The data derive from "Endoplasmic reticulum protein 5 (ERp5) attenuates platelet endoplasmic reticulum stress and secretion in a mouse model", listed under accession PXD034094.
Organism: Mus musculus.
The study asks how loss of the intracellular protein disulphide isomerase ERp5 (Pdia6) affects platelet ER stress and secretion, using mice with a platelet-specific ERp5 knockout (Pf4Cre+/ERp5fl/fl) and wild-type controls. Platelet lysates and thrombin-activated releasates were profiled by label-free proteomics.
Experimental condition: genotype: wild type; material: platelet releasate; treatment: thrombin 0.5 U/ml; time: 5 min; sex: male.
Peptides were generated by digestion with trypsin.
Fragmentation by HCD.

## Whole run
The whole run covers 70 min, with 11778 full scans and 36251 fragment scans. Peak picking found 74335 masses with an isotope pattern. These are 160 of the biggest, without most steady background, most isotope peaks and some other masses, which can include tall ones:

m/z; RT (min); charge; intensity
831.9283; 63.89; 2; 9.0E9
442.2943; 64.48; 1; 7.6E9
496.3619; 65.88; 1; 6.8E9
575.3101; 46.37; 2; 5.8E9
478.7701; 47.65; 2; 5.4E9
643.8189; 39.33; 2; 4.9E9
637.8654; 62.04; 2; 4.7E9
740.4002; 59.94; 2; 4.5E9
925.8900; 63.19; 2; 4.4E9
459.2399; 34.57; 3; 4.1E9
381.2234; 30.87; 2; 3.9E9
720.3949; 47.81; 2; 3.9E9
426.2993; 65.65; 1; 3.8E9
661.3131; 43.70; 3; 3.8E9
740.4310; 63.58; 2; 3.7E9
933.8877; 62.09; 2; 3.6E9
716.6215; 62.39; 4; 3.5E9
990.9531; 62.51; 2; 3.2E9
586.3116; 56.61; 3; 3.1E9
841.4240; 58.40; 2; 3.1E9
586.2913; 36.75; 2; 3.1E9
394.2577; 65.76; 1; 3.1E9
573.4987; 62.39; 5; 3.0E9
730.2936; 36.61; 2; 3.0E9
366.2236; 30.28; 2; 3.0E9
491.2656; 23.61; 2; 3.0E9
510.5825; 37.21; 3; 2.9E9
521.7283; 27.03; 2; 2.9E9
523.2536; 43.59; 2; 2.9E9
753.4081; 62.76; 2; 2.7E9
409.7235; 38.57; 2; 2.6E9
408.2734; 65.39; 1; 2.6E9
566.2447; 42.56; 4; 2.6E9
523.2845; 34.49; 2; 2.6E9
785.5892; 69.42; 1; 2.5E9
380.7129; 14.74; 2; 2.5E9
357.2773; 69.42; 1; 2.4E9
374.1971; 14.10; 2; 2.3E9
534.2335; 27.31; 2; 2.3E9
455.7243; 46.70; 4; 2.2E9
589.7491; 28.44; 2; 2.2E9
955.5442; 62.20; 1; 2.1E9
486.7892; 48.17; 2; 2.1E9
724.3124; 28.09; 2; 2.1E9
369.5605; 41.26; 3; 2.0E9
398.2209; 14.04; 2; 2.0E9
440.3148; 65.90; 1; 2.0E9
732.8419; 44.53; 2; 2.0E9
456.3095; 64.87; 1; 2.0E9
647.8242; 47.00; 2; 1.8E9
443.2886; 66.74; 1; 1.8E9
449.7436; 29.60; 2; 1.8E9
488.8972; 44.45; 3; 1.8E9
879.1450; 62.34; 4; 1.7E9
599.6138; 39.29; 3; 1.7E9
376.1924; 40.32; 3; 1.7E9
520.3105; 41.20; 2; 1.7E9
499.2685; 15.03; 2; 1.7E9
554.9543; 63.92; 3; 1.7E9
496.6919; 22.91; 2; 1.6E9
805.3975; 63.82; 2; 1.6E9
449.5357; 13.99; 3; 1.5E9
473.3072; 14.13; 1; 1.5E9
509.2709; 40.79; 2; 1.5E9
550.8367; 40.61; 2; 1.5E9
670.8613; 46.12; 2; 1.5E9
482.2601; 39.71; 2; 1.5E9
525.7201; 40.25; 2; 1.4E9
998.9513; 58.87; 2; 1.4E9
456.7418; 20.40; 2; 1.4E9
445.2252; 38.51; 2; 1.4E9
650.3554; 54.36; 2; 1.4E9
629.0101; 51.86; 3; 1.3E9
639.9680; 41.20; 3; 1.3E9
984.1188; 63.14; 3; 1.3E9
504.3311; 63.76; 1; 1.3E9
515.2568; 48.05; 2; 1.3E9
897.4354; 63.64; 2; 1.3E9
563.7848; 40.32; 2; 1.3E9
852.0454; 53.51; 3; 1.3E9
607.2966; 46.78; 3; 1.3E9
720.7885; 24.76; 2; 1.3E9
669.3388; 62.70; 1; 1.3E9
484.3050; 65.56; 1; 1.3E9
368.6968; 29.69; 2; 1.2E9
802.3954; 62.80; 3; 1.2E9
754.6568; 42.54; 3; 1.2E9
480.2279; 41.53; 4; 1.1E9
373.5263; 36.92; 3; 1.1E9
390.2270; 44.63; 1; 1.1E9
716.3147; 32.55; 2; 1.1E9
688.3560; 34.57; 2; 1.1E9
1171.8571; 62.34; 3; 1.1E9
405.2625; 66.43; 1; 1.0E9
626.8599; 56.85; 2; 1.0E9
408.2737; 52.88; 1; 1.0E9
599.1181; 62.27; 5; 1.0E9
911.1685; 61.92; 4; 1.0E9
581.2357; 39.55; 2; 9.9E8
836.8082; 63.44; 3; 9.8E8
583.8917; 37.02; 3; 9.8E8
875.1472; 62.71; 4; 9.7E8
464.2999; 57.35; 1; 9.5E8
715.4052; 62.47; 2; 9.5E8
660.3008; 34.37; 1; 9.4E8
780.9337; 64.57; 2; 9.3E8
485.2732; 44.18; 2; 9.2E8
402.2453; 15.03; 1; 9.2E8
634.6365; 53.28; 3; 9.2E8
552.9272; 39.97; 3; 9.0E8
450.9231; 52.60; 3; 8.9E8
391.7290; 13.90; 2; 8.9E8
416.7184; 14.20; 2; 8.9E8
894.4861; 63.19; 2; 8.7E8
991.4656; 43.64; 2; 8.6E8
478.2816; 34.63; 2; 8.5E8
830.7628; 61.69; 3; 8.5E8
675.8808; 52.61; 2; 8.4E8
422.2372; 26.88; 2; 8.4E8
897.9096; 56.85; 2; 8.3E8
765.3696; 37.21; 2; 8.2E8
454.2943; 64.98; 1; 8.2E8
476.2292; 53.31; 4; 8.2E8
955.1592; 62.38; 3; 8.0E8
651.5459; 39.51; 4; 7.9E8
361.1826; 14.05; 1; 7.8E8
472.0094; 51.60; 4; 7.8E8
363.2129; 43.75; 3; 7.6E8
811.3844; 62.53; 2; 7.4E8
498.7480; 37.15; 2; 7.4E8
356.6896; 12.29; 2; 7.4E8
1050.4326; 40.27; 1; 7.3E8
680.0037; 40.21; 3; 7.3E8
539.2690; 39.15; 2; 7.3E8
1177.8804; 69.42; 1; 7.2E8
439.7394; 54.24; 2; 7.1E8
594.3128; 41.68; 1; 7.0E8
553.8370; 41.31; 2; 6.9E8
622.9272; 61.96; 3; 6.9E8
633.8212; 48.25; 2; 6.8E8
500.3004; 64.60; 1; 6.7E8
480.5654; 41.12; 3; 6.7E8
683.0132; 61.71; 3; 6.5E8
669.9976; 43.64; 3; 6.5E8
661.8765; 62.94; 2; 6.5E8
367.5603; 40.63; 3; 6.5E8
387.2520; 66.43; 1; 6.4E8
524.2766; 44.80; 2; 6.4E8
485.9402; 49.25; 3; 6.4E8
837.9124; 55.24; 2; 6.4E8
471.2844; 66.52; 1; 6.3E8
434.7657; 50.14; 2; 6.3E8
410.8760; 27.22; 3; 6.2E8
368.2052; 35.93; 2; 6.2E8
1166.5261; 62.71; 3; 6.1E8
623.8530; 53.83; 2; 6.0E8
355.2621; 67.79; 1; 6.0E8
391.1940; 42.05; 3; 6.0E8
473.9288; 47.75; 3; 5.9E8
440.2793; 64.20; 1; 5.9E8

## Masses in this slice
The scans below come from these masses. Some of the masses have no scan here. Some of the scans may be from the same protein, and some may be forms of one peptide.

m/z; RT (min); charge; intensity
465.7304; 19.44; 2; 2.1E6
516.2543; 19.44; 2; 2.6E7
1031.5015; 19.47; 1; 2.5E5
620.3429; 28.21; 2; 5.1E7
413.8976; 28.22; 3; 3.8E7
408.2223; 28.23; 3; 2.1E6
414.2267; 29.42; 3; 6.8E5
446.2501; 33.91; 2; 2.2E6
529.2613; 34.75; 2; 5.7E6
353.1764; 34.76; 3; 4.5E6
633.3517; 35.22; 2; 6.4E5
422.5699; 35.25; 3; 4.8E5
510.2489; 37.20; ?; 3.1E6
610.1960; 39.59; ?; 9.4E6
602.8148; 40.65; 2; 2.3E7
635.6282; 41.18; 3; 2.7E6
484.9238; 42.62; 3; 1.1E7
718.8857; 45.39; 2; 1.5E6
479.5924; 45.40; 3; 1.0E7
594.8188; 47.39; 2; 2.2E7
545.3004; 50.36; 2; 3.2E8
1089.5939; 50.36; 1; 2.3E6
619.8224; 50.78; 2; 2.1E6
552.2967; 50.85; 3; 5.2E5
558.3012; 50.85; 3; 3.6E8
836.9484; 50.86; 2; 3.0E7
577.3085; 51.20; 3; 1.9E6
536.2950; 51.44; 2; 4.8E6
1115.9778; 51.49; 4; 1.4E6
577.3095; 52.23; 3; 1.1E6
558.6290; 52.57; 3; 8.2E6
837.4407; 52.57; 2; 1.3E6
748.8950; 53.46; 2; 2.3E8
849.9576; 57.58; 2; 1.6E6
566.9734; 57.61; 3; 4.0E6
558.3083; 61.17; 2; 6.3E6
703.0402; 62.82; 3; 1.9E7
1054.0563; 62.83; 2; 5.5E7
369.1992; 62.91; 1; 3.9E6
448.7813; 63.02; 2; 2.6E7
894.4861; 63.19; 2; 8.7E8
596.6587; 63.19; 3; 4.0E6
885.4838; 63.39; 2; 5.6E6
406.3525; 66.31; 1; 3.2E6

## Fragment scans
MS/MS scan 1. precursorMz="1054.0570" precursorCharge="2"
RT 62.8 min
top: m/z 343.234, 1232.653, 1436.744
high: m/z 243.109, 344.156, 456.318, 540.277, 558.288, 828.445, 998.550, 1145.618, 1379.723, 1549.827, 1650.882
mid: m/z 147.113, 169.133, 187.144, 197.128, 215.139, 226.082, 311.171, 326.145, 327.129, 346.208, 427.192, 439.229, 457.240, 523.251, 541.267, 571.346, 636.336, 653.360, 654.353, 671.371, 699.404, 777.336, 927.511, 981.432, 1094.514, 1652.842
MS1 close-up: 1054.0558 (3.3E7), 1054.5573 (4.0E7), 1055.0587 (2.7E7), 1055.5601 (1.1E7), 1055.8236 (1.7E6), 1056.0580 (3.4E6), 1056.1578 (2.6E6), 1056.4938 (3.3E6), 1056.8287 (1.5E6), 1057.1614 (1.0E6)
Peptide: LTNQTLGFSFAVEQDIPVK
Match probability: 99%
Peaks accounted for: [(147.113, "y1"), (187.144, "a2"), (197.128, "b2-H2O"), (215.139, "b2"), (243.109, "internal-NQ"), (311.171, "b3-H2O"), (326.145, "internal-TNQ-H2O"), (343.234, "y3"), (344.156, "internal-TNQ"), (439.229, "b4-H2O"), (456.318, "y4"), (457.240, "b4"), (540.277, "b5-H2O"), (541.267, "b5-NH3"), (558.288, "b5"), (571.346, "y5"), (653.360, "b6-H2O"), (671.371, "b6"), (699.404, "y6"), (828.445, "y7"), (927.511, "y8"), (998.550, "y9"), (1145.618, "y10"), (1232.653, "y11"), (1379.723, "y12"), (1436.744, "y13"), (1549.827, "y14"), (1650.882, "y15")]

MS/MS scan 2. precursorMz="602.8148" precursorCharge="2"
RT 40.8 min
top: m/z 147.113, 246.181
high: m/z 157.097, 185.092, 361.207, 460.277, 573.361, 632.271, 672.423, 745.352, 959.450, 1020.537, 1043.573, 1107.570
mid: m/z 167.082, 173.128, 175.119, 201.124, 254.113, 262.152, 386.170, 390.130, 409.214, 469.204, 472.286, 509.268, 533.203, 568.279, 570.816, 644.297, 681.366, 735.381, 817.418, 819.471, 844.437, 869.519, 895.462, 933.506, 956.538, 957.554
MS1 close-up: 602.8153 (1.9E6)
Peptide: PSSNM[Oxidation]VIVDVK
Match probability: 99%
Peaks accounted for: [(147.113, "y1"), (157.097, "a2"), (167.082, "b2-H2O"), (185.092, "b2"), (246.181, "y2"), (254.113, "b3-H2O"), (361.207, "y3"), (386.170, "b4"), (460.277, "y4"), (469.204, "b5-CH4SO"), (533.203, "b5"), (570.816, "p-CH4SO^2+"), (573.361, "y5"), (632.271, "b6"), (672.423, "y6"), (745.352, "b7"), (819.471, "y7"), (933.506, "y8"), (956.538, "y9-CH4SO"), (959.450, "b9"), (1020.537, "y9"), (1043.573, "y10-CH4SO"), (1107.570, "y10")]

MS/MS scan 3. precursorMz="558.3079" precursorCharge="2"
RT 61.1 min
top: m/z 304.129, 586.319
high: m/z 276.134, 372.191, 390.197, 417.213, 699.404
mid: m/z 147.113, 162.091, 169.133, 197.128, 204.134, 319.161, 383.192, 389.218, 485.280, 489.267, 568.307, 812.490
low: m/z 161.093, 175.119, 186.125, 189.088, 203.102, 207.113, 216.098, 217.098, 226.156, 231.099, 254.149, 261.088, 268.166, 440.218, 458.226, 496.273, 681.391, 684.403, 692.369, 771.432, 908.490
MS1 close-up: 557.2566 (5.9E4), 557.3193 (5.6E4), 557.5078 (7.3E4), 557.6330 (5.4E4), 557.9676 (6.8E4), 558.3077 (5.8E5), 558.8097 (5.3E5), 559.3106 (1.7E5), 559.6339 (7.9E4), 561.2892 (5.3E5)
Peptide: [Delta:H(2)C(2)]-YNILPVADGK
Match probability: 90%
Peaks accounted for: [(147.113, "y1"), (162.091, "a1"), (169.133, "internal-PV-CO"), (186.125, "y2-H2O"), (197.128, "internal-PV"), (204.134, "y2"), (268.166, "internal-PVA"), (276.134, "a2"), (304.129, "b2"), (319.161, "y3"), (372.191, "y4-H2O"), (383.192, "internal-PVAD"), (389.218, "a3"), (390.197, "y4"), (417.213, "b3"), (489.267, "y5"), (568.307, "y6-H2O"), (586.319, "y6"), (681.391, "y7-H2O"), (699.404, "y7"), (812.490, "y8")]

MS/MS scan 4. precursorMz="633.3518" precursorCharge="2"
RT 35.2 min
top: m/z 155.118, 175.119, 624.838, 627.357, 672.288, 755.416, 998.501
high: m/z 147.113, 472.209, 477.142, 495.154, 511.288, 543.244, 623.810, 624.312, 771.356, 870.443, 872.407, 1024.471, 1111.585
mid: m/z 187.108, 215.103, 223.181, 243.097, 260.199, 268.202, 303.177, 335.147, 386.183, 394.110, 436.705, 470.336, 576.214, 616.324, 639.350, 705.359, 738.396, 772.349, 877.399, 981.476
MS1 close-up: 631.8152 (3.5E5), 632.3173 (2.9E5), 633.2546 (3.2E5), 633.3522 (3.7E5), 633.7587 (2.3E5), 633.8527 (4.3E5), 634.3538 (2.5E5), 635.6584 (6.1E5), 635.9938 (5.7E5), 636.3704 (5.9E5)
Peptide: [Delta:H(2)C(2)]-KLQDQPNIQR
Match probability: 90%
Peaks accounted for: [(155.118, "b1"), (175.119, "y1"), (268.202, "b2"), (303.177, "y2"), (511.288, "b4"), (624.838, "p-NH3^2+"), (627.357, "y5"), (639.350, "b5"), (738.396, "y6-NH3"), (755.416, "y6"), (870.443, "y7"), (981.476, "y8-NH3"), (998.501, "y8"), (1111.585, "y9")]

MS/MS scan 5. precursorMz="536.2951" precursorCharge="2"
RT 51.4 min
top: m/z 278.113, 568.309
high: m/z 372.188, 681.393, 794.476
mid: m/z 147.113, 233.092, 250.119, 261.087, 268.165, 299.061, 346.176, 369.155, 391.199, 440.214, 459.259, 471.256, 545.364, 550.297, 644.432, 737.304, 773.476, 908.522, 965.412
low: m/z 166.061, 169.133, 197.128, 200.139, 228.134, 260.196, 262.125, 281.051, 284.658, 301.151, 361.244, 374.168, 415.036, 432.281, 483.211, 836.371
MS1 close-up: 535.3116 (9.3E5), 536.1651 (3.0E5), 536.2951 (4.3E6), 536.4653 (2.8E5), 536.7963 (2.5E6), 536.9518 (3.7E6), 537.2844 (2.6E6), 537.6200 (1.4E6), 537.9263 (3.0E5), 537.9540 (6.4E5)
Peptide: YNILPVAD[Dehydrated]GK
Match probability: 85%
Peaks accounted for: [(147.113, "y1"), (169.133, "internal-PV-CO"), (197.128, "internal-PV"), (200.139, "internal-NI-CO"), (228.134, "internal-NI"), (250.119, "a2"), (261.087, "b2-NH3"), (268.165, "internal-PVA"), (278.113, "b2"), (284.658, "y6^2+"), (301.151, "y3"), (372.188, "y4"), (374.168, "b3-NH3"), (391.199, "b3"), (471.256, "y5"), (550.297, "y6-H2O"), (568.309, "y6"), (681.393, "y7"), (794.476, "y8"), (908.522, "y9")]

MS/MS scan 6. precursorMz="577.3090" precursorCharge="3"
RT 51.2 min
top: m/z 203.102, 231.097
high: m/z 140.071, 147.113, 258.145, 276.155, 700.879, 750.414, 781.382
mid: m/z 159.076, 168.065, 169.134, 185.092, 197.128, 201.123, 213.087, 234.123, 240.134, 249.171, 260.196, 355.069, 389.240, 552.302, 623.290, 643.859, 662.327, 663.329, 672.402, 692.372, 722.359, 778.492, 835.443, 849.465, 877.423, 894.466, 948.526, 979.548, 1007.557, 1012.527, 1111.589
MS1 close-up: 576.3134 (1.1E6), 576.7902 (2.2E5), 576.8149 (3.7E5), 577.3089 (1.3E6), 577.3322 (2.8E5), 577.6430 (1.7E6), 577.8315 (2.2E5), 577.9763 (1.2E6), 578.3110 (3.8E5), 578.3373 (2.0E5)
Peptide: TEVNTNH[Carbamidomethyl]VLIYIEK
Match probability: 65%
Peaks accounted for: [(147.113, "y1"), (203.102, "a2"), (213.087, "b2-H2O"), (231.097, "b2"), (258.145, "y2-H2O"), (276.155, "y2"), (389.240, "y3"), (552.302, "y4"), (643.859, "y10^2+"), (692.372, "y11-NH3^2+"), (700.879, "y11^2+"), (750.414, "y12^2+")]

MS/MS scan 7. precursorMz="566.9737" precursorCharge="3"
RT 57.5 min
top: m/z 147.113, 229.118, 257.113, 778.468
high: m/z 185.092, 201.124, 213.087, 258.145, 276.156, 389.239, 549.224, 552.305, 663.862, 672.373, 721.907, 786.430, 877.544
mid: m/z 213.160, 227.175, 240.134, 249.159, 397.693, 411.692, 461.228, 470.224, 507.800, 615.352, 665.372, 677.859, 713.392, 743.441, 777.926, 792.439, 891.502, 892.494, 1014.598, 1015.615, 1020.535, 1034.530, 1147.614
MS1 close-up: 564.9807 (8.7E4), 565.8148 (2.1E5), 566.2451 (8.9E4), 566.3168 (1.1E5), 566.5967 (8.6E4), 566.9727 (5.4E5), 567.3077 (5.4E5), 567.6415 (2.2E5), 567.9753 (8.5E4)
Peptide: [Delta:H(2)C(2)]-TEVNTNHVLIYIEK
Match probability: 75%
Peaks accounted for: [(147.113, "y1"), (213.160, "internal-VL"), (227.175, "internal-LI"), (229.118, "a2"), (257.113, "b2"), (258.145, "y2-H2O"), (276.156, "y2"), (389.239, "y3"), (411.692, "b7^2+"), (461.228, "b8^2+"), (470.224, "b4"), (507.800, "y8^2+"), (552.305, "y4"), (615.352, "y10^2+"), (663.862, "y11-NH3^2+"), (672.373, "y11^2+"), (713.392, "y12-NH3^2+"), (721.907, "y12^2+"), (777.926, "y13-NH3^2+"), (778.468, "y6"), (786.430, "y13^2+"), (877.544, "y7"), (1014.598, "y8"), (1034.530, "b9"), (1147.614, "b10")]

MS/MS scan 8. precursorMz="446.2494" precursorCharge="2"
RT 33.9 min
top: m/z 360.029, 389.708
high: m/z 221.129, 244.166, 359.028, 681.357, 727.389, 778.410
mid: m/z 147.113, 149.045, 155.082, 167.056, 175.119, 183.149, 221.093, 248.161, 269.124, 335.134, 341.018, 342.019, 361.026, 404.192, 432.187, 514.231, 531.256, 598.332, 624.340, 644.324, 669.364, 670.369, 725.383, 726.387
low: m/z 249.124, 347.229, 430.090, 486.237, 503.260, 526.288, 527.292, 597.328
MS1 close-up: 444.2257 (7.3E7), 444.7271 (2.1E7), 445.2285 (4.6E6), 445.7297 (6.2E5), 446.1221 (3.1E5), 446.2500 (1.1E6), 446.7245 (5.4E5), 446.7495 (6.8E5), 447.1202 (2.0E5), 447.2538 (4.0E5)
Peptide: LPGNYVTK
Match probability: 99%
Peaks accounted for: [(147.113, "y1"), (155.082, "internal-PG"), (183.149, "a2"), (248.161, "y2"), (269.124, "internal-PGN"), (335.134, "internal-GNY"), (347.229, "y3"), (389.708, "y7^2+"), (432.187, "internal-PGNY"), (531.256, "internal-PGNYV"), (624.340, "y5"), (681.357, "y6"), (778.410, "y7")]

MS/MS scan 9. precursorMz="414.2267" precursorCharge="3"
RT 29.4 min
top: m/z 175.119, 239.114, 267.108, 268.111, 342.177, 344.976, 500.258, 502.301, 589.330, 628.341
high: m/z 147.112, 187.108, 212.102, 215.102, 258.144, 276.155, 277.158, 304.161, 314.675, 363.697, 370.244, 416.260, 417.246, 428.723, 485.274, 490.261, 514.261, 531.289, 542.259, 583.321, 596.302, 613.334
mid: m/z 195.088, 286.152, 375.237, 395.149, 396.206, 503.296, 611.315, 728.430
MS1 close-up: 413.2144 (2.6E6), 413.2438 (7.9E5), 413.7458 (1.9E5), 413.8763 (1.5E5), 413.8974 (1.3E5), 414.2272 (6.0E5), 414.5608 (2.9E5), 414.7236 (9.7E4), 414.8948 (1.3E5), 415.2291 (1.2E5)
Peptide: KLQDQPNIQ[Deamidated]R
Match probability: 98%
Peaks accounted for: [(175.119, "y1"), (286.152, "y2-H2O"), (304.161, "y2"), (314.675, "y5^2+"), (370.244, "b3"), (417.246, "y3"), (485.274, "b4"), (514.261, "y4-NH3"), (531.289, "y4"), (596.302, "b5-NH3"), (611.315, "y5-NH3"), (613.334, "b5"), (628.341, "y5")]

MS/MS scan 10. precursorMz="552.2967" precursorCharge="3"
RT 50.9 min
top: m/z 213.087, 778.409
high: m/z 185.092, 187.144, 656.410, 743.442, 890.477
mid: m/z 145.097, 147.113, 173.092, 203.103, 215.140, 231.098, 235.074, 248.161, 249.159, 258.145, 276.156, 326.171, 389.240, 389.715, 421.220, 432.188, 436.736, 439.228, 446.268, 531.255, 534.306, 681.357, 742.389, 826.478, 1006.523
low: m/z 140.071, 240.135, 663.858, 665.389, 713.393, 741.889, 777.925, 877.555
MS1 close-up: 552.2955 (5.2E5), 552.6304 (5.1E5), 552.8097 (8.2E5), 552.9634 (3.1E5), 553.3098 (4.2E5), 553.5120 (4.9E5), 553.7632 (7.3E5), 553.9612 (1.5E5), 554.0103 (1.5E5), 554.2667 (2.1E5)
Peptide: T[Dehydrated]EVNTNHVLIYIEK
Match probability: 15%
Other contenders: TEVNT[Dehydrated]NHVLIYIEK, probability 10%; TE[Dehydrated]VNTNHVLIYIEK, probability 10%
Peaks accounted for, assuming the first: [(147.113, "y1"), (185.092, "a2"), (213.087, "b2"), (258.145, "y2-H2O"), (276.156, "y2"), (389.240, "y3"), (663.858, "y11-NH3^2+"), (665.389, "y5"), (713.393, "y12-NH3^2+")]

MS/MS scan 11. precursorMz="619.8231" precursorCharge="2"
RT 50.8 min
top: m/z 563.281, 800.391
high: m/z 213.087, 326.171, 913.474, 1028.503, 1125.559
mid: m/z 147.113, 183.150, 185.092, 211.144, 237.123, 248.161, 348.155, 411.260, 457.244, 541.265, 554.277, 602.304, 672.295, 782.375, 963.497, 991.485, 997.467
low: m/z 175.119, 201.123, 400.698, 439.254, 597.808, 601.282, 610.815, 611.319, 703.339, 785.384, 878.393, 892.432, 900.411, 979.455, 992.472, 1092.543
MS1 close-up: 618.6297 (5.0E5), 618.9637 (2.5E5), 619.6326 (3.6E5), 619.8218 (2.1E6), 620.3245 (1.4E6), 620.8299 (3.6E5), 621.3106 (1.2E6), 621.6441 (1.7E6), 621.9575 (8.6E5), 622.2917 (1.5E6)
Peptide: no peptide assigned

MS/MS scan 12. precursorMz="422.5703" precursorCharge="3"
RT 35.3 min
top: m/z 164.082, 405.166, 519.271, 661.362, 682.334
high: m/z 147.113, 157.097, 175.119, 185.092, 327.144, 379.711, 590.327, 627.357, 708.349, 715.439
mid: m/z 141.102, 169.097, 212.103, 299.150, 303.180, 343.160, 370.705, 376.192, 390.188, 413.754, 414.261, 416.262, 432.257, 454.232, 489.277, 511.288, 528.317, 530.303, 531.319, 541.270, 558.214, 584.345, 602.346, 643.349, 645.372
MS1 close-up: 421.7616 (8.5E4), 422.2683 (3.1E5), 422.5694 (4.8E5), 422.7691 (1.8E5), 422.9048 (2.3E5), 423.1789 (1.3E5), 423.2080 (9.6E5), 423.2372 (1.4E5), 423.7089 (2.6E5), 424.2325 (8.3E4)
Peptide: no peptide assigned

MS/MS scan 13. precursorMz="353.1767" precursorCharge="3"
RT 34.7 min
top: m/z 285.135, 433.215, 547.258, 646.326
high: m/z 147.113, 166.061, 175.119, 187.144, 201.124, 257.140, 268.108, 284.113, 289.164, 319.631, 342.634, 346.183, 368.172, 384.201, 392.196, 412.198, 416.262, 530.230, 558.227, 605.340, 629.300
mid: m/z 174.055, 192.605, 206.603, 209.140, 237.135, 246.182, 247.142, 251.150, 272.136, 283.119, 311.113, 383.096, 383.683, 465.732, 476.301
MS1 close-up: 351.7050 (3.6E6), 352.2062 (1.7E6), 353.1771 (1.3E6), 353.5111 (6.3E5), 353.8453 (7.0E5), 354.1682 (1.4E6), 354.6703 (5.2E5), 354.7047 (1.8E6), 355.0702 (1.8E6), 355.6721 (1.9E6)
Peptide: [Delta:H(2)C(2)]-TFHVNSGNR
Match probability: 90%
Peaks accounted for: [(175.119, "y1"), (206.603, "b3^2+"), (209.140, "internal-HV-CO"), (237.135, "internal-HV"), (247.142, "a2"), (257.140, "internal-FH-CO"), (272.136, "y2-NH3"), (285.135, "internal-FH"), (289.164, "y2"), (346.183, "y3"), (383.683, "y7-NH3^2+"), (384.201, "a3"), (392.196, "y7^2+"), (412.198, "b3"), (433.215, "y4"), (465.732, "y8^2+"), (530.230, "y5-NH3"), (547.258, "y5"), (629.300, "y6-NH3"), (646.326, "y6")]

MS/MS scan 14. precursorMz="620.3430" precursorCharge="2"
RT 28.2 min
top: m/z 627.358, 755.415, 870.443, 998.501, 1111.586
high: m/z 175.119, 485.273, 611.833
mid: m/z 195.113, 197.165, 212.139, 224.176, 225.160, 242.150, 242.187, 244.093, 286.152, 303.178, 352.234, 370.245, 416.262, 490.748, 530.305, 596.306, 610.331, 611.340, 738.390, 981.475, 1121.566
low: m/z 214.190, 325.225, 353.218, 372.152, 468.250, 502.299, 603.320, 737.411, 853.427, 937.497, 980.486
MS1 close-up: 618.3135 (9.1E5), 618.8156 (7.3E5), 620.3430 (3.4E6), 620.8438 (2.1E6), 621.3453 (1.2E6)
Relative to scan 9, this peptide measures about 0.99 Da lighter. Recurring here: that scan's b3, b4 and y1. Shifted by that mass: that scan's y2 to 303.178, y3 to 416.262, y4 to 530.305, y5 to 627.358.
Peptide: KLQDQPNIQR
Match probability: 99%
Peaks accounted for: [(175.119, "y1"), (214.190, "a2"), (224.176, "b2-H2O"), (225.160, "b2-NH3"), (242.150, "internal-LQ"), (242.187, "b2"), (244.093, "internal-QD"), (286.152, "y2-NH3"), (303.178, "y2"), (352.234, "b3-H2O"), (353.218, "b3-NH3"), (370.245, "b3"), (372.152, "internal-QDQ"), (416.262, "y3"), (468.250, "b4-NH3"), (485.273, "b4"), (490.748, "y8-H2O^2+"), (530.305, "y4"), (596.306, "b5-NH3"), (610.331, "y5-NH3"), (611.340, "p-H2O^2+"), (611.833, "p-NH3^2+"), (627.358, "y5"), (738.390, "y6-NH3"), (755.415, "y6"), (870.443, "y7"), (980.486, "y8-H2O"), (981.475, "y8-NH3"), (998.501, "y8"), (1111.586, "y9")]

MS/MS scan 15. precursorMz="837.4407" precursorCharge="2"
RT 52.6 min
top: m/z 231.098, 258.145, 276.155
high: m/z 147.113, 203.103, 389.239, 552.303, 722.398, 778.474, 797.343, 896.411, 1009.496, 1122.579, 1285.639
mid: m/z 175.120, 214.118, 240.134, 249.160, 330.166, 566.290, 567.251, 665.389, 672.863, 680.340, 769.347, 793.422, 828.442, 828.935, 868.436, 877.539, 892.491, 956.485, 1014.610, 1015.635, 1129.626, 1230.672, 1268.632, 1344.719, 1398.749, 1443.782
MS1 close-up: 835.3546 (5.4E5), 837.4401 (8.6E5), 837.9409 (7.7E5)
Peptide: TEVNTN[Deamidated]HVLIYIEK
Match probability: 99%
Peaks accounted for: [(147.113, "y1"), (203.103, "a2"), (214.118, "internal-VN"), (231.098, "b2"), (258.145, "y2-H2O"), (276.155, "y2"), (330.166, "b3"), (389.239, "y3"), (552.303, "y4"), (665.389, "y5"), (672.863, "y11^2+"), (722.398, "y12^2+"), (769.347, "a7"), (778.474, "y6"), (797.343, "b7"), (828.442, "p-H2O^2+"), (828.935, "p-NH3^2+"), (877.539, "y7"), (896.411, "b8"), (1009.496, "b9"), (1122.579, "b10"), (1129.626, "y9"), (1230.672, "y10"), (1285.639, "b11"), (1344.719, "y11"), (1443.782, "y12")]

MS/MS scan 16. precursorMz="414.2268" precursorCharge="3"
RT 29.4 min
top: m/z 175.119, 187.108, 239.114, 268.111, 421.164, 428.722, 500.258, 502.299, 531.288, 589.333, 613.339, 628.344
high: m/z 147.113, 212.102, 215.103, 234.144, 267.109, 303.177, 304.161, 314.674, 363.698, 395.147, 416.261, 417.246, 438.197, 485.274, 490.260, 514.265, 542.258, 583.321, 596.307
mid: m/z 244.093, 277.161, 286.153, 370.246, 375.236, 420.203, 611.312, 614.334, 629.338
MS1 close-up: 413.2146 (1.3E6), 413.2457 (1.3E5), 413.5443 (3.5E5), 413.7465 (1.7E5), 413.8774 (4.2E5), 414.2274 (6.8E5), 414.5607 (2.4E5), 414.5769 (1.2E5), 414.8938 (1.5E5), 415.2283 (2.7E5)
Same precursor as scan 9 and at about the same time. Recurring here: scan 9's b4, b5, y1, y2, y3, y4, y5 and y5^2+.
Peptide: KLQDQPNIQ[Deamidated]R
Match probability: 50%
Other contenders: KLQDQPN[Deamidated]IQR, probability 45%
Peaks accounted for, assuming the first: [(175.119, "y1"), (286.153, "y2-H2O"), (304.161, "y2"), (314.674, "y5^2+"), (370.246, "b3"), (417.246, "y3"), (485.274, "b4"), (514.265, "y4-NH3"), (531.288, "y4"), (596.307, "b5-NH3"), (611.312, "y5-NH3"), (613.339, "b5"), (628.344, "y5")]

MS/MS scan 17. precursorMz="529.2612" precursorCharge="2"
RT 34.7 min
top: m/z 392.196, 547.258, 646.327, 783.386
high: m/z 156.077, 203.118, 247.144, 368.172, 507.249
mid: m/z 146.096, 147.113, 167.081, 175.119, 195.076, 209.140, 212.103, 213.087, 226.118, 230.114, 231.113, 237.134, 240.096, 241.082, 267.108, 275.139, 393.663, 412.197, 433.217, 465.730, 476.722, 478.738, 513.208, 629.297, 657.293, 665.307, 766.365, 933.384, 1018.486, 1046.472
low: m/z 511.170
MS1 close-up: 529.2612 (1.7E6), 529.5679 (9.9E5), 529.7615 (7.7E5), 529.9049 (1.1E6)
Same neutral mass as scan 13, in a different charge state and at about the same time. Shared peaks include that scan's b3, y1, y4, y5, y6, y7^2+ and y8^2+.
Peptide: [Delta:H(2)C(2)]-TFHVNSGNR
Match probability: 85%
Peaks accounted for: [(175.119, "y1"), (209.140, "internal-HV-CO"), (237.134, "internal-HV"), (247.144, "a2"), (275.139, "b2"), (392.196, "y7^2+"), (412.197, "b3"), (433.217, "y4"), (465.730, "y8^2+"), (547.258, "y5"), (629.297, "y6-NH3"), (646.327, "y6"), (766.365, "y7-NH3"), (783.386, "y7")]

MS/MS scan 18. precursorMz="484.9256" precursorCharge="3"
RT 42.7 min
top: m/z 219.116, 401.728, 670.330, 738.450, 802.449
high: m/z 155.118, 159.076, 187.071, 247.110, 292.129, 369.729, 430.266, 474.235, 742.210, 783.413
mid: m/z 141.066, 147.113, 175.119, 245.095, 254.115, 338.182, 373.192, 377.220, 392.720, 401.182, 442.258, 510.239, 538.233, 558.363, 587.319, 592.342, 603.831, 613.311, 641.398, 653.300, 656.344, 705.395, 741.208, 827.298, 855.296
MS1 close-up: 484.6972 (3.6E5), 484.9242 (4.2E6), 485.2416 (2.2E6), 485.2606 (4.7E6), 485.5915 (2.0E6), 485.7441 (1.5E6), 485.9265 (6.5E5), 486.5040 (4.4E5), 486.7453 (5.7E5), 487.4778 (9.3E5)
Peptide: M[Oxidation]VSGFIPM[Oxidation]KPSVK
Match probability: 99%
Peaks accounted for: [(147.113, "y1"), (219.116, "a2"), (247.110, "b2"), (292.129, "internal-SGF"), (369.729, "y7-CH4SO^2+"), (373.192, "internal-PM[Oxidation]K"), (392.720, "y7-H2O^2+"), (401.728, "y7^2+"), (430.266, "y4"), (474.235, "b5-CH4SO"), (510.239, "a5"), (538.233, "b5"), (558.363, "y5"), (587.319, "b6-CH4SO"), (603.831, "y11^2+"), (641.398, "y6-CH4SO"), (656.344, "internal-PM[Oxidation]KPSV"), (705.395, "y6"), (738.450, "y7-CH4SO"), (802.449, "y7")]

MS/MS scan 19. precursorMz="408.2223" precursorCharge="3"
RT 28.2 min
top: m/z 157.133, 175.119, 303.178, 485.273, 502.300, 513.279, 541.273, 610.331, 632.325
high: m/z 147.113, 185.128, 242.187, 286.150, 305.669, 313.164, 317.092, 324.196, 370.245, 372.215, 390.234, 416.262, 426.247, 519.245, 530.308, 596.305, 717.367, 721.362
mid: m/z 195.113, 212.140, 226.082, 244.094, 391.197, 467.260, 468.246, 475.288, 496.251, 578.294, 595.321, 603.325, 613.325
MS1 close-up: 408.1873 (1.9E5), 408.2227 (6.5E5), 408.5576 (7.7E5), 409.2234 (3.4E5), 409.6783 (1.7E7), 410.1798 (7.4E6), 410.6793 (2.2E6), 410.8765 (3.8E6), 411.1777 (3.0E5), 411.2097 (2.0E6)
Compared with scan 14, the neutral mass is about 17.03 Da lighter. Recurring here: scan 14's b2, b3, b4, y1, y2 and y3. Moved by the same mass: that scan's y4 to 513.279, y5 to 610.331.
Peptide: KLQDQPN[Ammonia-loss]IQR
Match probability: 75%
Peaks accounted for: [(175.119, "y1"), (242.187, "b2"), (244.094, "internal-QD"), (286.150, "y2-NH3"), (303.178, "y2"), (305.669, "y5^2+"), (370.245, "b3"), (416.262, "y3"), (467.260, "b4-H2O"), (468.246, "b4-NH3"), (485.273, "b4"), (496.251, "y4-NH3"), (513.279, "y4"), (595.321, "b5-H2O"), (596.305, "b5-NH3"), (610.331, "y5"), (721.362, "y6-NH3")]

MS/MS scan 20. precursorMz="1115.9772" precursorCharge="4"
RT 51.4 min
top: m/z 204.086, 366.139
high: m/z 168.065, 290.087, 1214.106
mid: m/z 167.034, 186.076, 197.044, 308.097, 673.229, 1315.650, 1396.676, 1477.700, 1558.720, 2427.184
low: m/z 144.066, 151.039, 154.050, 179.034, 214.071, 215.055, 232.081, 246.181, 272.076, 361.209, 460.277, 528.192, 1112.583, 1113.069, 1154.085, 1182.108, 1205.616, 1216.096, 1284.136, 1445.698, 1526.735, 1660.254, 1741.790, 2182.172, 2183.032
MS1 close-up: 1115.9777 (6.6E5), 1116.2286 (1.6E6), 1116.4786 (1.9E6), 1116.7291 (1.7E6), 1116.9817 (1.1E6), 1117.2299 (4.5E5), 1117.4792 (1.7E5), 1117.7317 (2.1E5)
Peptide: no reliable match

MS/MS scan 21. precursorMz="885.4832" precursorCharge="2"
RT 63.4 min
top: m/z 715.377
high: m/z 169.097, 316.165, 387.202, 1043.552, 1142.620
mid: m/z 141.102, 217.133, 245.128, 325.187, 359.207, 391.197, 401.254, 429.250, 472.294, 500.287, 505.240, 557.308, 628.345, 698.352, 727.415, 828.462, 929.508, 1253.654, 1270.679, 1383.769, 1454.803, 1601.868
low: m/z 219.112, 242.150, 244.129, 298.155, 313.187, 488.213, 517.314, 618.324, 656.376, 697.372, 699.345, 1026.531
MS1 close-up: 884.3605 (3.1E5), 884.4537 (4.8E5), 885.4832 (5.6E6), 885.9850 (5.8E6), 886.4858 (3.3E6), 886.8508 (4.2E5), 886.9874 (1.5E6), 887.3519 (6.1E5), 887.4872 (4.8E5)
Peptide: APFALQVNTLPLNFD[Dehydrated]K
Match probability: 90%
Peaks accounted for: [(141.102, "a2"), (169.097, "b2"), (217.133, "internal-PF-CO"), (219.112, "internal-FA"), (242.150, "internal-LQ"), (244.129, "y2"), (245.128, "internal-PF"), (298.155, "b3-H2O"), (313.187, "internal-ALQ"), (316.165, "b3"), (325.187, "internal-PLN"), (359.207, "a4"), (387.202, "b4"), (391.197, "y3"), (429.250, "internal-PFAL"), (472.294, "a5"), (488.213, "y4-NH3"), (500.287, "b5"), (505.240, "y4"), (557.308, "internal-PFALQ"), (618.324, "y5"), (628.345, "b6"), (656.376, "internal-PFALQV"), (697.372, "y6-H2O"), (698.352, "y6-NH3"), (715.377, "y6"), (727.415, "b7"), (828.462, "y7"), (929.508, "y8"), (1026.531, "y9-NH3"), (1043.552, "y9"), (1142.620, "y10"), (1253.654, "y11-NH3"), (1270.679, "y11"), (1383.769, "y12"), (1454.803, "y13"), (1601.868, "y14")]

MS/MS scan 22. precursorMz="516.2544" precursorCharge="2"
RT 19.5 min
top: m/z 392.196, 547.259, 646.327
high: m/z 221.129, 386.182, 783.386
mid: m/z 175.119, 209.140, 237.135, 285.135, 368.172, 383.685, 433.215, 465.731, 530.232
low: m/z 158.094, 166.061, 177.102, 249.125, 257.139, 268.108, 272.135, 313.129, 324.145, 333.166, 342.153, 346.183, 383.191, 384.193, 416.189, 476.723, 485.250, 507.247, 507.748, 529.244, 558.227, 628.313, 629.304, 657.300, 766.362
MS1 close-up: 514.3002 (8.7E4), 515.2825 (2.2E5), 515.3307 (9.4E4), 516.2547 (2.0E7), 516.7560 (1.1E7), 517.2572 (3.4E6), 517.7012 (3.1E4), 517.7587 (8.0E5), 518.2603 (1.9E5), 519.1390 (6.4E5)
Against scan 17, this peptide measures about 26.01 Da lighter. The peaks in common include scan 17's y1, y4, y5, y6, y7, y7^2+ and y8^2+. Shifted by that mass: that scan's b2 to 249.125, b3 to 386.182.
Peptide: TFHVNSGNR
Match probability: 99%
Peaks accounted for: [(158.094, "y1-NH3"), (175.119, "y1"), (209.140, "internal-HV-CO"), (221.129, "a2"), (237.135, "internal-HV"), (249.125, "b2"), (257.139, "internal-FH-CO"), (272.135, "y2-NH3"), (285.135, "internal-FH"), (346.183, "y3"), (368.172, "b3-H2O"), (383.191, "y7-H2O^2+"), (383.685, "y7-NH3^2+"), (386.182, "b3"), (392.196, "y7^2+"), (416.189, "y4-NH3"), (433.215, "y4"), (465.731, "y8^2+"), (485.250, "b4"), (507.247, "p-H2O^2+"), (507.748, "p-H2O^2+ isotope"), (529.244, "y5-H2O"), (530.232, "y5-NH3"), (547.259, "y5"), (628.313, "y6-H2O"), (629.304, "y6-NH3"), (646.327, "y6"), (766.362, "y7-NH3"), (783.386, "y7")]

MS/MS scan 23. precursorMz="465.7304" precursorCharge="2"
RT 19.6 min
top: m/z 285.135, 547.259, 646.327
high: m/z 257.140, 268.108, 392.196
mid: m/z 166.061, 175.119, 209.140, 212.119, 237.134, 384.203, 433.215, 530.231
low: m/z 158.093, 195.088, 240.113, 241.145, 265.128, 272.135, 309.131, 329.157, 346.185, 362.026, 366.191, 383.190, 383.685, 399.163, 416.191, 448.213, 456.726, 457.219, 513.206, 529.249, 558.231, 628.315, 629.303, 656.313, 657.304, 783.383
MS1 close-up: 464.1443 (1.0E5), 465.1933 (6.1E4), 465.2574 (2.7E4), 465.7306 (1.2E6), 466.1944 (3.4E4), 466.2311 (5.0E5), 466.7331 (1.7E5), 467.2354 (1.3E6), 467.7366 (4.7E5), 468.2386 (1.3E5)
Against scan 22, this peptide measures about 101.05 Da lighter. The two peak together, so the shorter may have broken off the longer in the ion source. Shared peaks include that scan's y1, y3, y4, y5, y6, y7 and y7^2+. Moved by the same mass: that scan's b3 to 285.135 (b2 here), b4 to 384.203 (b3 here).
Peptide: FHVNSGNR
Match probability: 99%
Peaks accounted for: [(158.093, "y1-NH3"), (175.119, "y1"), (209.140, "internal-HV-CO"), (237.134, "internal-HV"), (257.140, "a2"), (265.128, "y5-H2O^2+"), (272.135, "y2-NH3"), (285.135, "b2"), (329.157, "y3-NH3"), (346.185, "y3"), (366.191, "b3-H2O"), (383.190, "y7-H2O^2+"), (383.685, "y7-NH3^2+"), (384.203, "b3"), (392.196, "y7^2+"), (416.191, "y4-NH3"), (433.215, "y4"), (456.726, "p-H2O^2+"), (457.219, "p-NH3^2+"), (529.249, "y5-H2O"), (530.231, "y5-NH3"), (547.259, "y5"), (628.315, "y6-H2O"), (629.303, "y6-NH3"), (646.327, "y6"), (783.383, "y7")]

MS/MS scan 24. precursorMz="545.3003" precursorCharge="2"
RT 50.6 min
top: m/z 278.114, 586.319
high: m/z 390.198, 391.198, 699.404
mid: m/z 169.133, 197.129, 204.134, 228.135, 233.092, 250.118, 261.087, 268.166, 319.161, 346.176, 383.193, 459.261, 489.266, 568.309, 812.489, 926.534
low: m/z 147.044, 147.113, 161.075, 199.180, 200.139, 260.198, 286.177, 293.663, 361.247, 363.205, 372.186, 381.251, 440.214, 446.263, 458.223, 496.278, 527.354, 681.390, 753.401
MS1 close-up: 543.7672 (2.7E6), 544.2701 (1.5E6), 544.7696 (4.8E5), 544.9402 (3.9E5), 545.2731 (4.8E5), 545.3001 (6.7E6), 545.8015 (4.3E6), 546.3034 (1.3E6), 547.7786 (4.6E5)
Compared with scan 5, this peptide measures about 18.01 Da heavier. Shared peaks include scan 5's b2, b3 and y1. Moved by the same mass, divided by the ion's charge: scan 5's y3 to 319.161, y4 to 390.198, y5 to 489.266, y6 to 586.319, y6^2+ to 293.663.
Peptide: YNILPVADGK
Match probability: 99%
Peaks accounted for: [(147.113, "y1"), (169.133, "internal-PV-CO"), (197.129, "internal-PV"), (200.139, "internal-NI-CO"), (204.134, "y2"), (228.135, "internal-NI"), (250.118, "a2"), (261.087, "b2-NH3"), (268.166, "internal-PVA"), (278.114, "b2"), (293.663, "y6^2+"), (319.161, "y3"), (363.205, "a3"), (372.186, "y4-H2O"), (381.251, "internal-LPVA"), (383.193, "internal-PVAD"), (390.198, "y4"), (391.198, "b3"), (440.214, "internal-PVADG"), (489.266, "y5"), (568.309, "y6-H2O"), (586.319, "y6"), (681.390, "y7-H2O"), (699.404, "y7"), (812.489, "y8"), (926.534, "y9")]

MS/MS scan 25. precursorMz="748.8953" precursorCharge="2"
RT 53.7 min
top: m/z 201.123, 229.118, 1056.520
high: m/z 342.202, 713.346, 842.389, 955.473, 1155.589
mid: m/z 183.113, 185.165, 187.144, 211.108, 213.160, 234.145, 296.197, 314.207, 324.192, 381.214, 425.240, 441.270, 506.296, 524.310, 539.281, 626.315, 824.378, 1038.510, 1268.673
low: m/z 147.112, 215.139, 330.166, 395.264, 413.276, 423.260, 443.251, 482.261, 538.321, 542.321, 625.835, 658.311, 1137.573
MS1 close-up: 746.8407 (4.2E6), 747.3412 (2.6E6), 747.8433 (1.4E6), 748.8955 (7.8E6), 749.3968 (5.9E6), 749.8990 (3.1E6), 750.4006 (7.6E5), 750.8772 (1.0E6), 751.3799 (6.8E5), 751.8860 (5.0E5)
Peptide: EVLVTIESSGTFSK
Match probability: 99%
Peaks accounted for: [(147.112, "y1"), (185.165, "internal-VL-CO"), (187.144, "internal-TI-CO"), (201.123, "a2"), (211.108, "b2-H2O"), (213.160, "internal-VL"), (215.139, "internal-TI"), (229.118, "b2"), (234.145, "y2"), (314.207, "a3"), (324.192, "b3-H2O"), (330.166, "internal-IES"), (342.202, "b3"), (381.214, "y3"), (413.276, "a4"), (423.260, "b4-H2O"), (441.270, "b4"), (443.251, "internal-VTIE"), (482.261, "y4"), (524.310, "b5-H2O"), (539.281, "y5"), (542.321, "b5"), (625.835, "y12-H2O^2+"), (626.315, "y6"), (713.346, "y7"), (824.378, "y8-H2O"), (842.389, "y8"), (955.473, "y9"), (1038.510, "y10-H2O"), (1056.520, "y10"), (1137.573, "y11-H2O"), (1155.589, "y11"), (1268.673, "y12")]

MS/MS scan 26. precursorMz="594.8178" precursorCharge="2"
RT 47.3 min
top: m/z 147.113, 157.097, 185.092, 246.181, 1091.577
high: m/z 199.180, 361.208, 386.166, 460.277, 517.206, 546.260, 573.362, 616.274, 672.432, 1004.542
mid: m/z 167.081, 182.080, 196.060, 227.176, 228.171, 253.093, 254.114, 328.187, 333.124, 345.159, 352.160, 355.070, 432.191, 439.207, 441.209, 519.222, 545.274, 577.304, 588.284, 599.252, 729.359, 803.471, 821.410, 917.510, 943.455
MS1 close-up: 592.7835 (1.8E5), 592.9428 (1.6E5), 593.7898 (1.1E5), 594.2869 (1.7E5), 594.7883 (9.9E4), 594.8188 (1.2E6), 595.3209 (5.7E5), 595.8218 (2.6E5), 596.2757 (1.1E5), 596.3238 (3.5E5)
Against scan 2, the neutral mass is about 15.99 Da lighter. The peaks in common include scan 2's b2, b4, y1, y2, y3, y4, y5 and y6. Moved by the same mass: that scan's b5 to 517.206, b6 to 616.274, b7 to 729.359, b9 to 943.455, y7 to 803.471.
Peptide: PSSNMVIVDVK
Match probability: 99%
Peaks accounted for: [(147.113, "y1"), (157.097, "a2"), (167.081, "b2-H2O"), (185.092, "b2"), (228.171, "y2-H2O"), (246.181, "y2"), (254.114, "b3-H2O"), (328.187, "internal-IVD"), (333.124, "internal-SNM"), (345.159, "internal-NMV"), (361.208, "y3"), (386.166, "b4"), (432.191, "internal-SNMV"), (460.277, "y4"), (517.206, "b5"), (573.362, "y5"), (588.284, "a6"), (599.252, "b6-NH3"), (616.274, "b6"), (672.432, "y6"), (729.359, "b7"), (803.471, "y7"), (917.510, "y8"), (943.455, "b9"), (1004.542, "y9"), (1091.577, "y10")]

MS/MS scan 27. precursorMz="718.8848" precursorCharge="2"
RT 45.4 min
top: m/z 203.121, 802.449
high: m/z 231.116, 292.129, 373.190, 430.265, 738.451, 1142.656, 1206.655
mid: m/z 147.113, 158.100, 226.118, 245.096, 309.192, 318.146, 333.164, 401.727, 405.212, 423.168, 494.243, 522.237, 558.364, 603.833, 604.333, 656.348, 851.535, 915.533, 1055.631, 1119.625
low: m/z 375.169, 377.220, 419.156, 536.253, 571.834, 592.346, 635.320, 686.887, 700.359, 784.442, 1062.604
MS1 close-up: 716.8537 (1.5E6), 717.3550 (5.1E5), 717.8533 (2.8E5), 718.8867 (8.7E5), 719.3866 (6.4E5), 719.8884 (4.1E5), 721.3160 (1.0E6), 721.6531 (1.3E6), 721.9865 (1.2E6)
Against scan 18, this peptide measures about 16.00 Da lighter. Shared peaks include that scan's y1, y4, y5, y7, y7^2+ and y11^2+. Moved by the same mass: that scan's b2 to 231.116, b5 to 522.237.
Peptide: MVSGFIPM[Oxidation]KPSVK
Match probability: 99%
Peaks accounted for: [(147.113, "y1"), (203.121, "a2"), (231.116, "b2"), (245.096, "internal-PM[Oxidation]"), (292.129, "internal-SGF"), (318.146, "b3"), (373.190, "internal-PM[Oxidation]K"), (375.169, "b4"), (401.727, "y7^2+"), (405.212, "internal-SGFI"), (430.265, "y4"), (494.243, "a5"), (522.237, "b5"), (558.364, "y5"), (571.834, "y11-CH4SO^2+"), (603.833, "y11^2+"), (604.333, "y11^2+ isotope"), (635.320, "b6"), (656.348, "internal-PM[Oxidation]KPSV"), (686.887, "p-CH4SO^2+"), (738.451, "y7-CH4SO"), (784.442, "y7-H2O"), (802.449, "y7"), (851.535, "y8-CH4SO"), (915.533, "y8"), (1055.631, "y10-CH4SO"), (1062.604, "y9"), (1119.625, "y10"), (1142.656, "y11-CH4SO"), (1206.655, "y11")]

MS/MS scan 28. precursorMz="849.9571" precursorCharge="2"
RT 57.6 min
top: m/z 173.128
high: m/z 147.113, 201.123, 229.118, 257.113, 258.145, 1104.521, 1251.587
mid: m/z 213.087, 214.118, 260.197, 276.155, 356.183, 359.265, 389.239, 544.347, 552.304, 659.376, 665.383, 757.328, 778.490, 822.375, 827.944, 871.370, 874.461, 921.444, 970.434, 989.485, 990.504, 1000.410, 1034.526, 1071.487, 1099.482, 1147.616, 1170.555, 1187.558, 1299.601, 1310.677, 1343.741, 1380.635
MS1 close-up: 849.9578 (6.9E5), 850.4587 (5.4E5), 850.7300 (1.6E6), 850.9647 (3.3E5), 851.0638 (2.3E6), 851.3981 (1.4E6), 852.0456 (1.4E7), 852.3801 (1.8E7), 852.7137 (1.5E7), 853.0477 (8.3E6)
Against scan 15, this peptide measures about 25.03 Da heavier. Recurring here: scan 15's y1, y2, y3, y4 and y5. Shifted by that mass: scan 15's b7 to 822.375, b8 to 921.444, b9 to 1034.526, b10 to 1147.616, b11 to 1310.677.
Peptide: [Delta:H(2)C(2)]-TEVNTNHVLIYIEK
Match probability: 80%
Peaks accounted for: [(147.113, "y1"), (229.118, "a2"), (257.113, "b2"), (258.145, "y2-H2O"), (276.155, "y2"), (356.183, "b3"), (389.239, "y3"), (552.304, "y4"), (665.383, "y5"), (822.375, "b7"), (921.444, "b8"), (1034.526, "b9"), (1147.616, "b10"), (1310.677, "b11"), (1343.741, "y11")]

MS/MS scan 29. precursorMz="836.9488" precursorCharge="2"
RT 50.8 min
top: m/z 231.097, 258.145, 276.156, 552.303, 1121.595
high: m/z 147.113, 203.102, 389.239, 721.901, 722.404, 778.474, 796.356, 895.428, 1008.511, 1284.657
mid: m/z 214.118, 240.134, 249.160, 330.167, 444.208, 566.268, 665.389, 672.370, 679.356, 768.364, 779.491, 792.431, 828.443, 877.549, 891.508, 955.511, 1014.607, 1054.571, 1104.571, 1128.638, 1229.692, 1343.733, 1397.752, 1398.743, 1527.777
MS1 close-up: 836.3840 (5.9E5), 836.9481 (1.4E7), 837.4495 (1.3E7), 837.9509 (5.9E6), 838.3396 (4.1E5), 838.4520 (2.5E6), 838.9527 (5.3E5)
Compared with scan 15, this peptide measures about 0.98 Da lighter. Recurring here: that scan's b3, y1, y2, y3, y4, y5, y6 and y7. Moved by the same mass: that scan's b7 to 796.356, b8 to 895.428, b9 to 1008.511, b10 to 1121.595, b11 to 1284.657.
Peptide: TEVNTNHVLIYIEK
Match probability: 99%
Peaks accounted for: [(147.113, "y1"), (203.102, "a2"), (214.118, "internal-VN"), (231.097, "b2"), (258.145, "y2-H2O"), (276.156, "y2"), (330.167, "b3"), (389.239, "y3"), (444.208, "b4"), (552.303, "y4"), (665.389, "y5"), (672.370, "y11^2+"), (721.901, "y12^2+"), (722.404, "y12^2+ isotope"), (768.364, "a7"), (778.474, "y6"), (796.356, "b7"), (828.443, "p-NH3^2+"), (877.549, "y7"), (895.428, "b8"), (1008.511, "b9"), (1014.607, "y8"), (1104.571, "b10-NH3"), (1121.595, "b10"), (1128.638, "y9"), (1229.692, "y10"), (1284.657, "b11"), (1343.733, "y11"), (1397.752, "b12")]

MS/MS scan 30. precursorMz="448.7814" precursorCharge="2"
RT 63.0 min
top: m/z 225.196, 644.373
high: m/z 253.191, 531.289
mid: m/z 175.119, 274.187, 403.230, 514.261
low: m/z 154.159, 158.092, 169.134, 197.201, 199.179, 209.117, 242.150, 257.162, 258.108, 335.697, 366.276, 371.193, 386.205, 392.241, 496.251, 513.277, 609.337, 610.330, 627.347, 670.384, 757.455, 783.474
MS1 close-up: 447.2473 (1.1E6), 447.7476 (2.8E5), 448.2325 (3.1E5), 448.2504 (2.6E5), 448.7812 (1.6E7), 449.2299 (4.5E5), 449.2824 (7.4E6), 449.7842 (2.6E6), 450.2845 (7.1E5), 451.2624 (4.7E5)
Peptide: [Delta:H(2)C(2)]-LLLQEVR
Match probability: 75%
Peaks accounted for: [(158.092, "y1-NH3"), (175.119, "y1"), (225.196, "a2"), (242.150, "internal-LQ"), (253.191, "b2"), (257.162, "y2-NH3"), (258.108, "internal-QE"), (274.187, "y2"), (366.276, "b3"), (371.193, "internal-LQE"), (386.205, "y3-NH3"), (403.230, "y3"), (513.277, "y4-H2O"), (514.261, "y4-NH3"), (531.289, "y4"), (627.347, "y5-NH3"), (644.373, "y5"), (757.455, "y6")]

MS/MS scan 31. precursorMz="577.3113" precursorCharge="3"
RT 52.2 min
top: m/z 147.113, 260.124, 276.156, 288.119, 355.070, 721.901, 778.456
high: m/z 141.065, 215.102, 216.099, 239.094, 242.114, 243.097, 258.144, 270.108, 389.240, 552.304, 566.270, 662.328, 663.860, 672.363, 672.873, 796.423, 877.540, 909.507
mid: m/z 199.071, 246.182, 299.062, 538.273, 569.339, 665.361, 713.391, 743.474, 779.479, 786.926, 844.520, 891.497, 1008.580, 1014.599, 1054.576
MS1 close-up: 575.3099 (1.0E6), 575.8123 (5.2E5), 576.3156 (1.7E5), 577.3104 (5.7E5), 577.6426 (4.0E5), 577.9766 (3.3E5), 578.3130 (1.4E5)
Compared with scan 29, this peptide measures about 57.03 Da heavier. The peaks in common include that scan's y1, y2, y3, y4, y7, y8 and y12^2+. Moved by the same mass: scan 29's b2 to 288.119.
Peptide: [Carbamidomethyl]-TEVNTNHVLIYIEK
Match probability: 65%
Other contenders: TE[Carbamidomethyl]VNTNHVLIYIEK, probability 10%
Peaks accounted for, assuming the first: [(147.113, "y1"), (216.099, "internal-NT"), (258.144, "y2-H2O"), (260.124, "a2"), (270.108, "b2-H2O"), (276.156, "y2"), (288.119, "b2"), (389.240, "y3"), (552.304, "y4"), (663.860, "y11-NH3^2+"), (713.391, "y12-NH3^2+"), (721.901, "y12^2+"), (877.540, "y7"), (1014.599, "y8")]

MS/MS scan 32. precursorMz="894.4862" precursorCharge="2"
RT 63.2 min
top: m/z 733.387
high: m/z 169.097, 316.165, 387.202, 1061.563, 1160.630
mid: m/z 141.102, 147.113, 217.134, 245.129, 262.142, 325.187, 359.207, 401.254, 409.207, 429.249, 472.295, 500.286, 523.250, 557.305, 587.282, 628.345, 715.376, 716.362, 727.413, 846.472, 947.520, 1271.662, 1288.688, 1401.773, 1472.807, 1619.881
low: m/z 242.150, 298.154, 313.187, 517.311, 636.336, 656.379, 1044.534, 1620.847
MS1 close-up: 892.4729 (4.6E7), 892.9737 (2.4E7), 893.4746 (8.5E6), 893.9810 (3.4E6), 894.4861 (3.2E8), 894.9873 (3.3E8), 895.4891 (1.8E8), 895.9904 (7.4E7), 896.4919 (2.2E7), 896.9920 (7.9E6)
Relative to scan 21, this peptide measures about 18.01 Da heavier. Shared peaks include scan 21's b2, b3, b4, b5, b6 and b7. Shifted by that mass: that scan's y2 to 262.142, y3 to 409.207, y4 to 523.250, y5 to 636.336, y6 to 733.387.
Peptide: APFALQVNTLPLNFDK
Match probability: 99%
Peaks accounted for: [(141.102, "a2"), (147.113, "y1"), (169.097, "b2"), (217.134, "internal-PF-CO"), (242.150, "internal-LQ"), (245.129, "internal-PF"), (262.142, "y2"), (298.154, "b3-H2O"), (313.187, "internal-ALQ"), (316.165, "b3"), (325.187, "internal-PLN"), (359.207, "a4"), (387.202, "b4"), (409.207, "y3"), (429.249, "internal-PFAL"), (472.295, "a5"), (500.286, "b5"), (523.250, "y4"), (557.305, "internal-PFALQ"), (587.282, "internal-PLNFD"), (628.345, "b6"), (636.336, "y5"), (656.379, "internal-PFALQV"), (715.376, "y6-H2O"), (716.362, "y6-NH3"), (727.413, "b7"), (733.387, "y6"), (846.472, "y7"), (947.520, "y8"), (1044.534, "y9-NH3"), (1061.563, "y9"), (1160.630, "y10"), (1271.662, "y11-NH3"), (1288.688, "y11"), (1401.773, "y12"), (1472.807, "y13"), (1619.881, "y14")]

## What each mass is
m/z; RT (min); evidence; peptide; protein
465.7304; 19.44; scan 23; FHVNSGNR; Pzp
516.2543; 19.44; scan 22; TFHVNSGNR; Pzp
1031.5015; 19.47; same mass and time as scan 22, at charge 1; TFHVNSGNR; Pzp
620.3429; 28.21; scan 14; KLQDQPNIQR; Pzp
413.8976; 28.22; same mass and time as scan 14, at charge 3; KLQDQPNIQR; Pzp
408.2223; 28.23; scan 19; KLQDQPN[Ammonia-loss]IQR (uncertain); Pzp, if the peptide is right
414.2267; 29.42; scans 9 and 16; KLQDQPNIQ[Deamidated]R; Pzp
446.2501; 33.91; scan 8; LPGNYVTK; Pzp
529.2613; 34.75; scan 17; [Delta:H(2)C(2)]-TFHVNSGNR; Pzp
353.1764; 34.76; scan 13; [Delta:H(2)C(2)]-TFHVNSGNR; Pzp
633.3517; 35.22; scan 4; [Delta:H(2)C(2)]-KLQDQPNIQR; Pzp
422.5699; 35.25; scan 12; unlabelled; -
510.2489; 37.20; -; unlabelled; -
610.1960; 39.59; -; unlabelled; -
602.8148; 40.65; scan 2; PSSNM[Oxidation]VIVDVK; Pzp
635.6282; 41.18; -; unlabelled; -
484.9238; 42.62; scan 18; M[Oxidation]VSGFIPM[Oxidation]KPSVK; Pzp
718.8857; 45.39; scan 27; MVSGFIPM[Oxidation]KPSVK; Pzp
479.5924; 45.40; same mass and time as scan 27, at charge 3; MVSGFIPM[Oxidation]KPSVK; Pzp
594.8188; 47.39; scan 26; PSSNMVIVDVK; Pzp
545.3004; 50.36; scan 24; YNILPVADGK; Pzp
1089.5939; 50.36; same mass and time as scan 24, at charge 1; YNILPVADGK; Pzp
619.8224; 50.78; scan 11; unlabelled; -
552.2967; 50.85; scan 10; T[Dehydrated]EVNTNHVLIYIEK (only a guess); Pzp, if the peptide is right
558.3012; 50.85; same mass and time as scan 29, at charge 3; TEVNTNHVLIYIEK; Pzp
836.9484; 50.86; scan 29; TEVNTNHVLIYIEK; Pzp
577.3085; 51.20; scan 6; TEVNTNH[Carbamidomethyl]VLIYIEK (uncertain); Pzp, if the peptide is right
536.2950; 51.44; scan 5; YNILPVAD[Dehydrated]GK; Pzp
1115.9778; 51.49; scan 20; unlabelled; -
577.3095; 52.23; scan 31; [Carbamidomethyl]-TEVNTNHVLIYIEK (uncertain); Pzp, if the peptide is right
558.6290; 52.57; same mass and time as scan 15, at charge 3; TEVNTN[Deamidated]HVLIYIEK; Pzp
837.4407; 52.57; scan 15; TEVNTN[Deamidated]HVLIYIEK; Pzp
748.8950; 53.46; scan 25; EVLVTIESSGTFSK; Pzp
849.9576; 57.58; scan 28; [Delta:H(2)C(2)]-TEVNTNHVLIYIEK (uncertain); Pzp, if the peptide is right
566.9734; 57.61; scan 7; [Delta:H(2)C(2)]-TEVNTNHVLIYIEK (uncertain); Pzp, if the peptide is right
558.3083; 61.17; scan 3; [Delta:H(2)C(2)]-YNILPVADGK; Pzp
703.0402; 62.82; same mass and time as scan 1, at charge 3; LTNQTLGFSFAVEQDIPVK; Pzp
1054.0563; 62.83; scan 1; LTNQTLGFSFAVEQDIPVK; Pzp
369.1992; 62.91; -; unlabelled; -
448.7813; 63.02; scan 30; [Delta:H(2)C(2)]-LLLQEVR (uncertain); Pzp, if the peptide is right
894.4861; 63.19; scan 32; APFALQVNTLPLNFDK; Pzp
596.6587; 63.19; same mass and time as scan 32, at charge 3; APFALQVNTLPLNFDK; Pzp
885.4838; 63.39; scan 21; APFALQVNTLPLNFD[Dehydrated]K; Pzp
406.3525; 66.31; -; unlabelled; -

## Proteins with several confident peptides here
- Scans 1, 2, 3, 4, 5, 8, 9, 13, 14, 15, 16, 17, 18, 21, 22, 23, 24, 25, 26, 27, 29 and 32: 11 peptides of Pregnancy zone protein (Pzp, Q61838). These scans cover residues 1293-1315, 1326-1333, 1348-1373 and 1393-1459 of its 1495 residues. Scans 6, 7, 10, 19, 28, 30 and 31 may belong here too.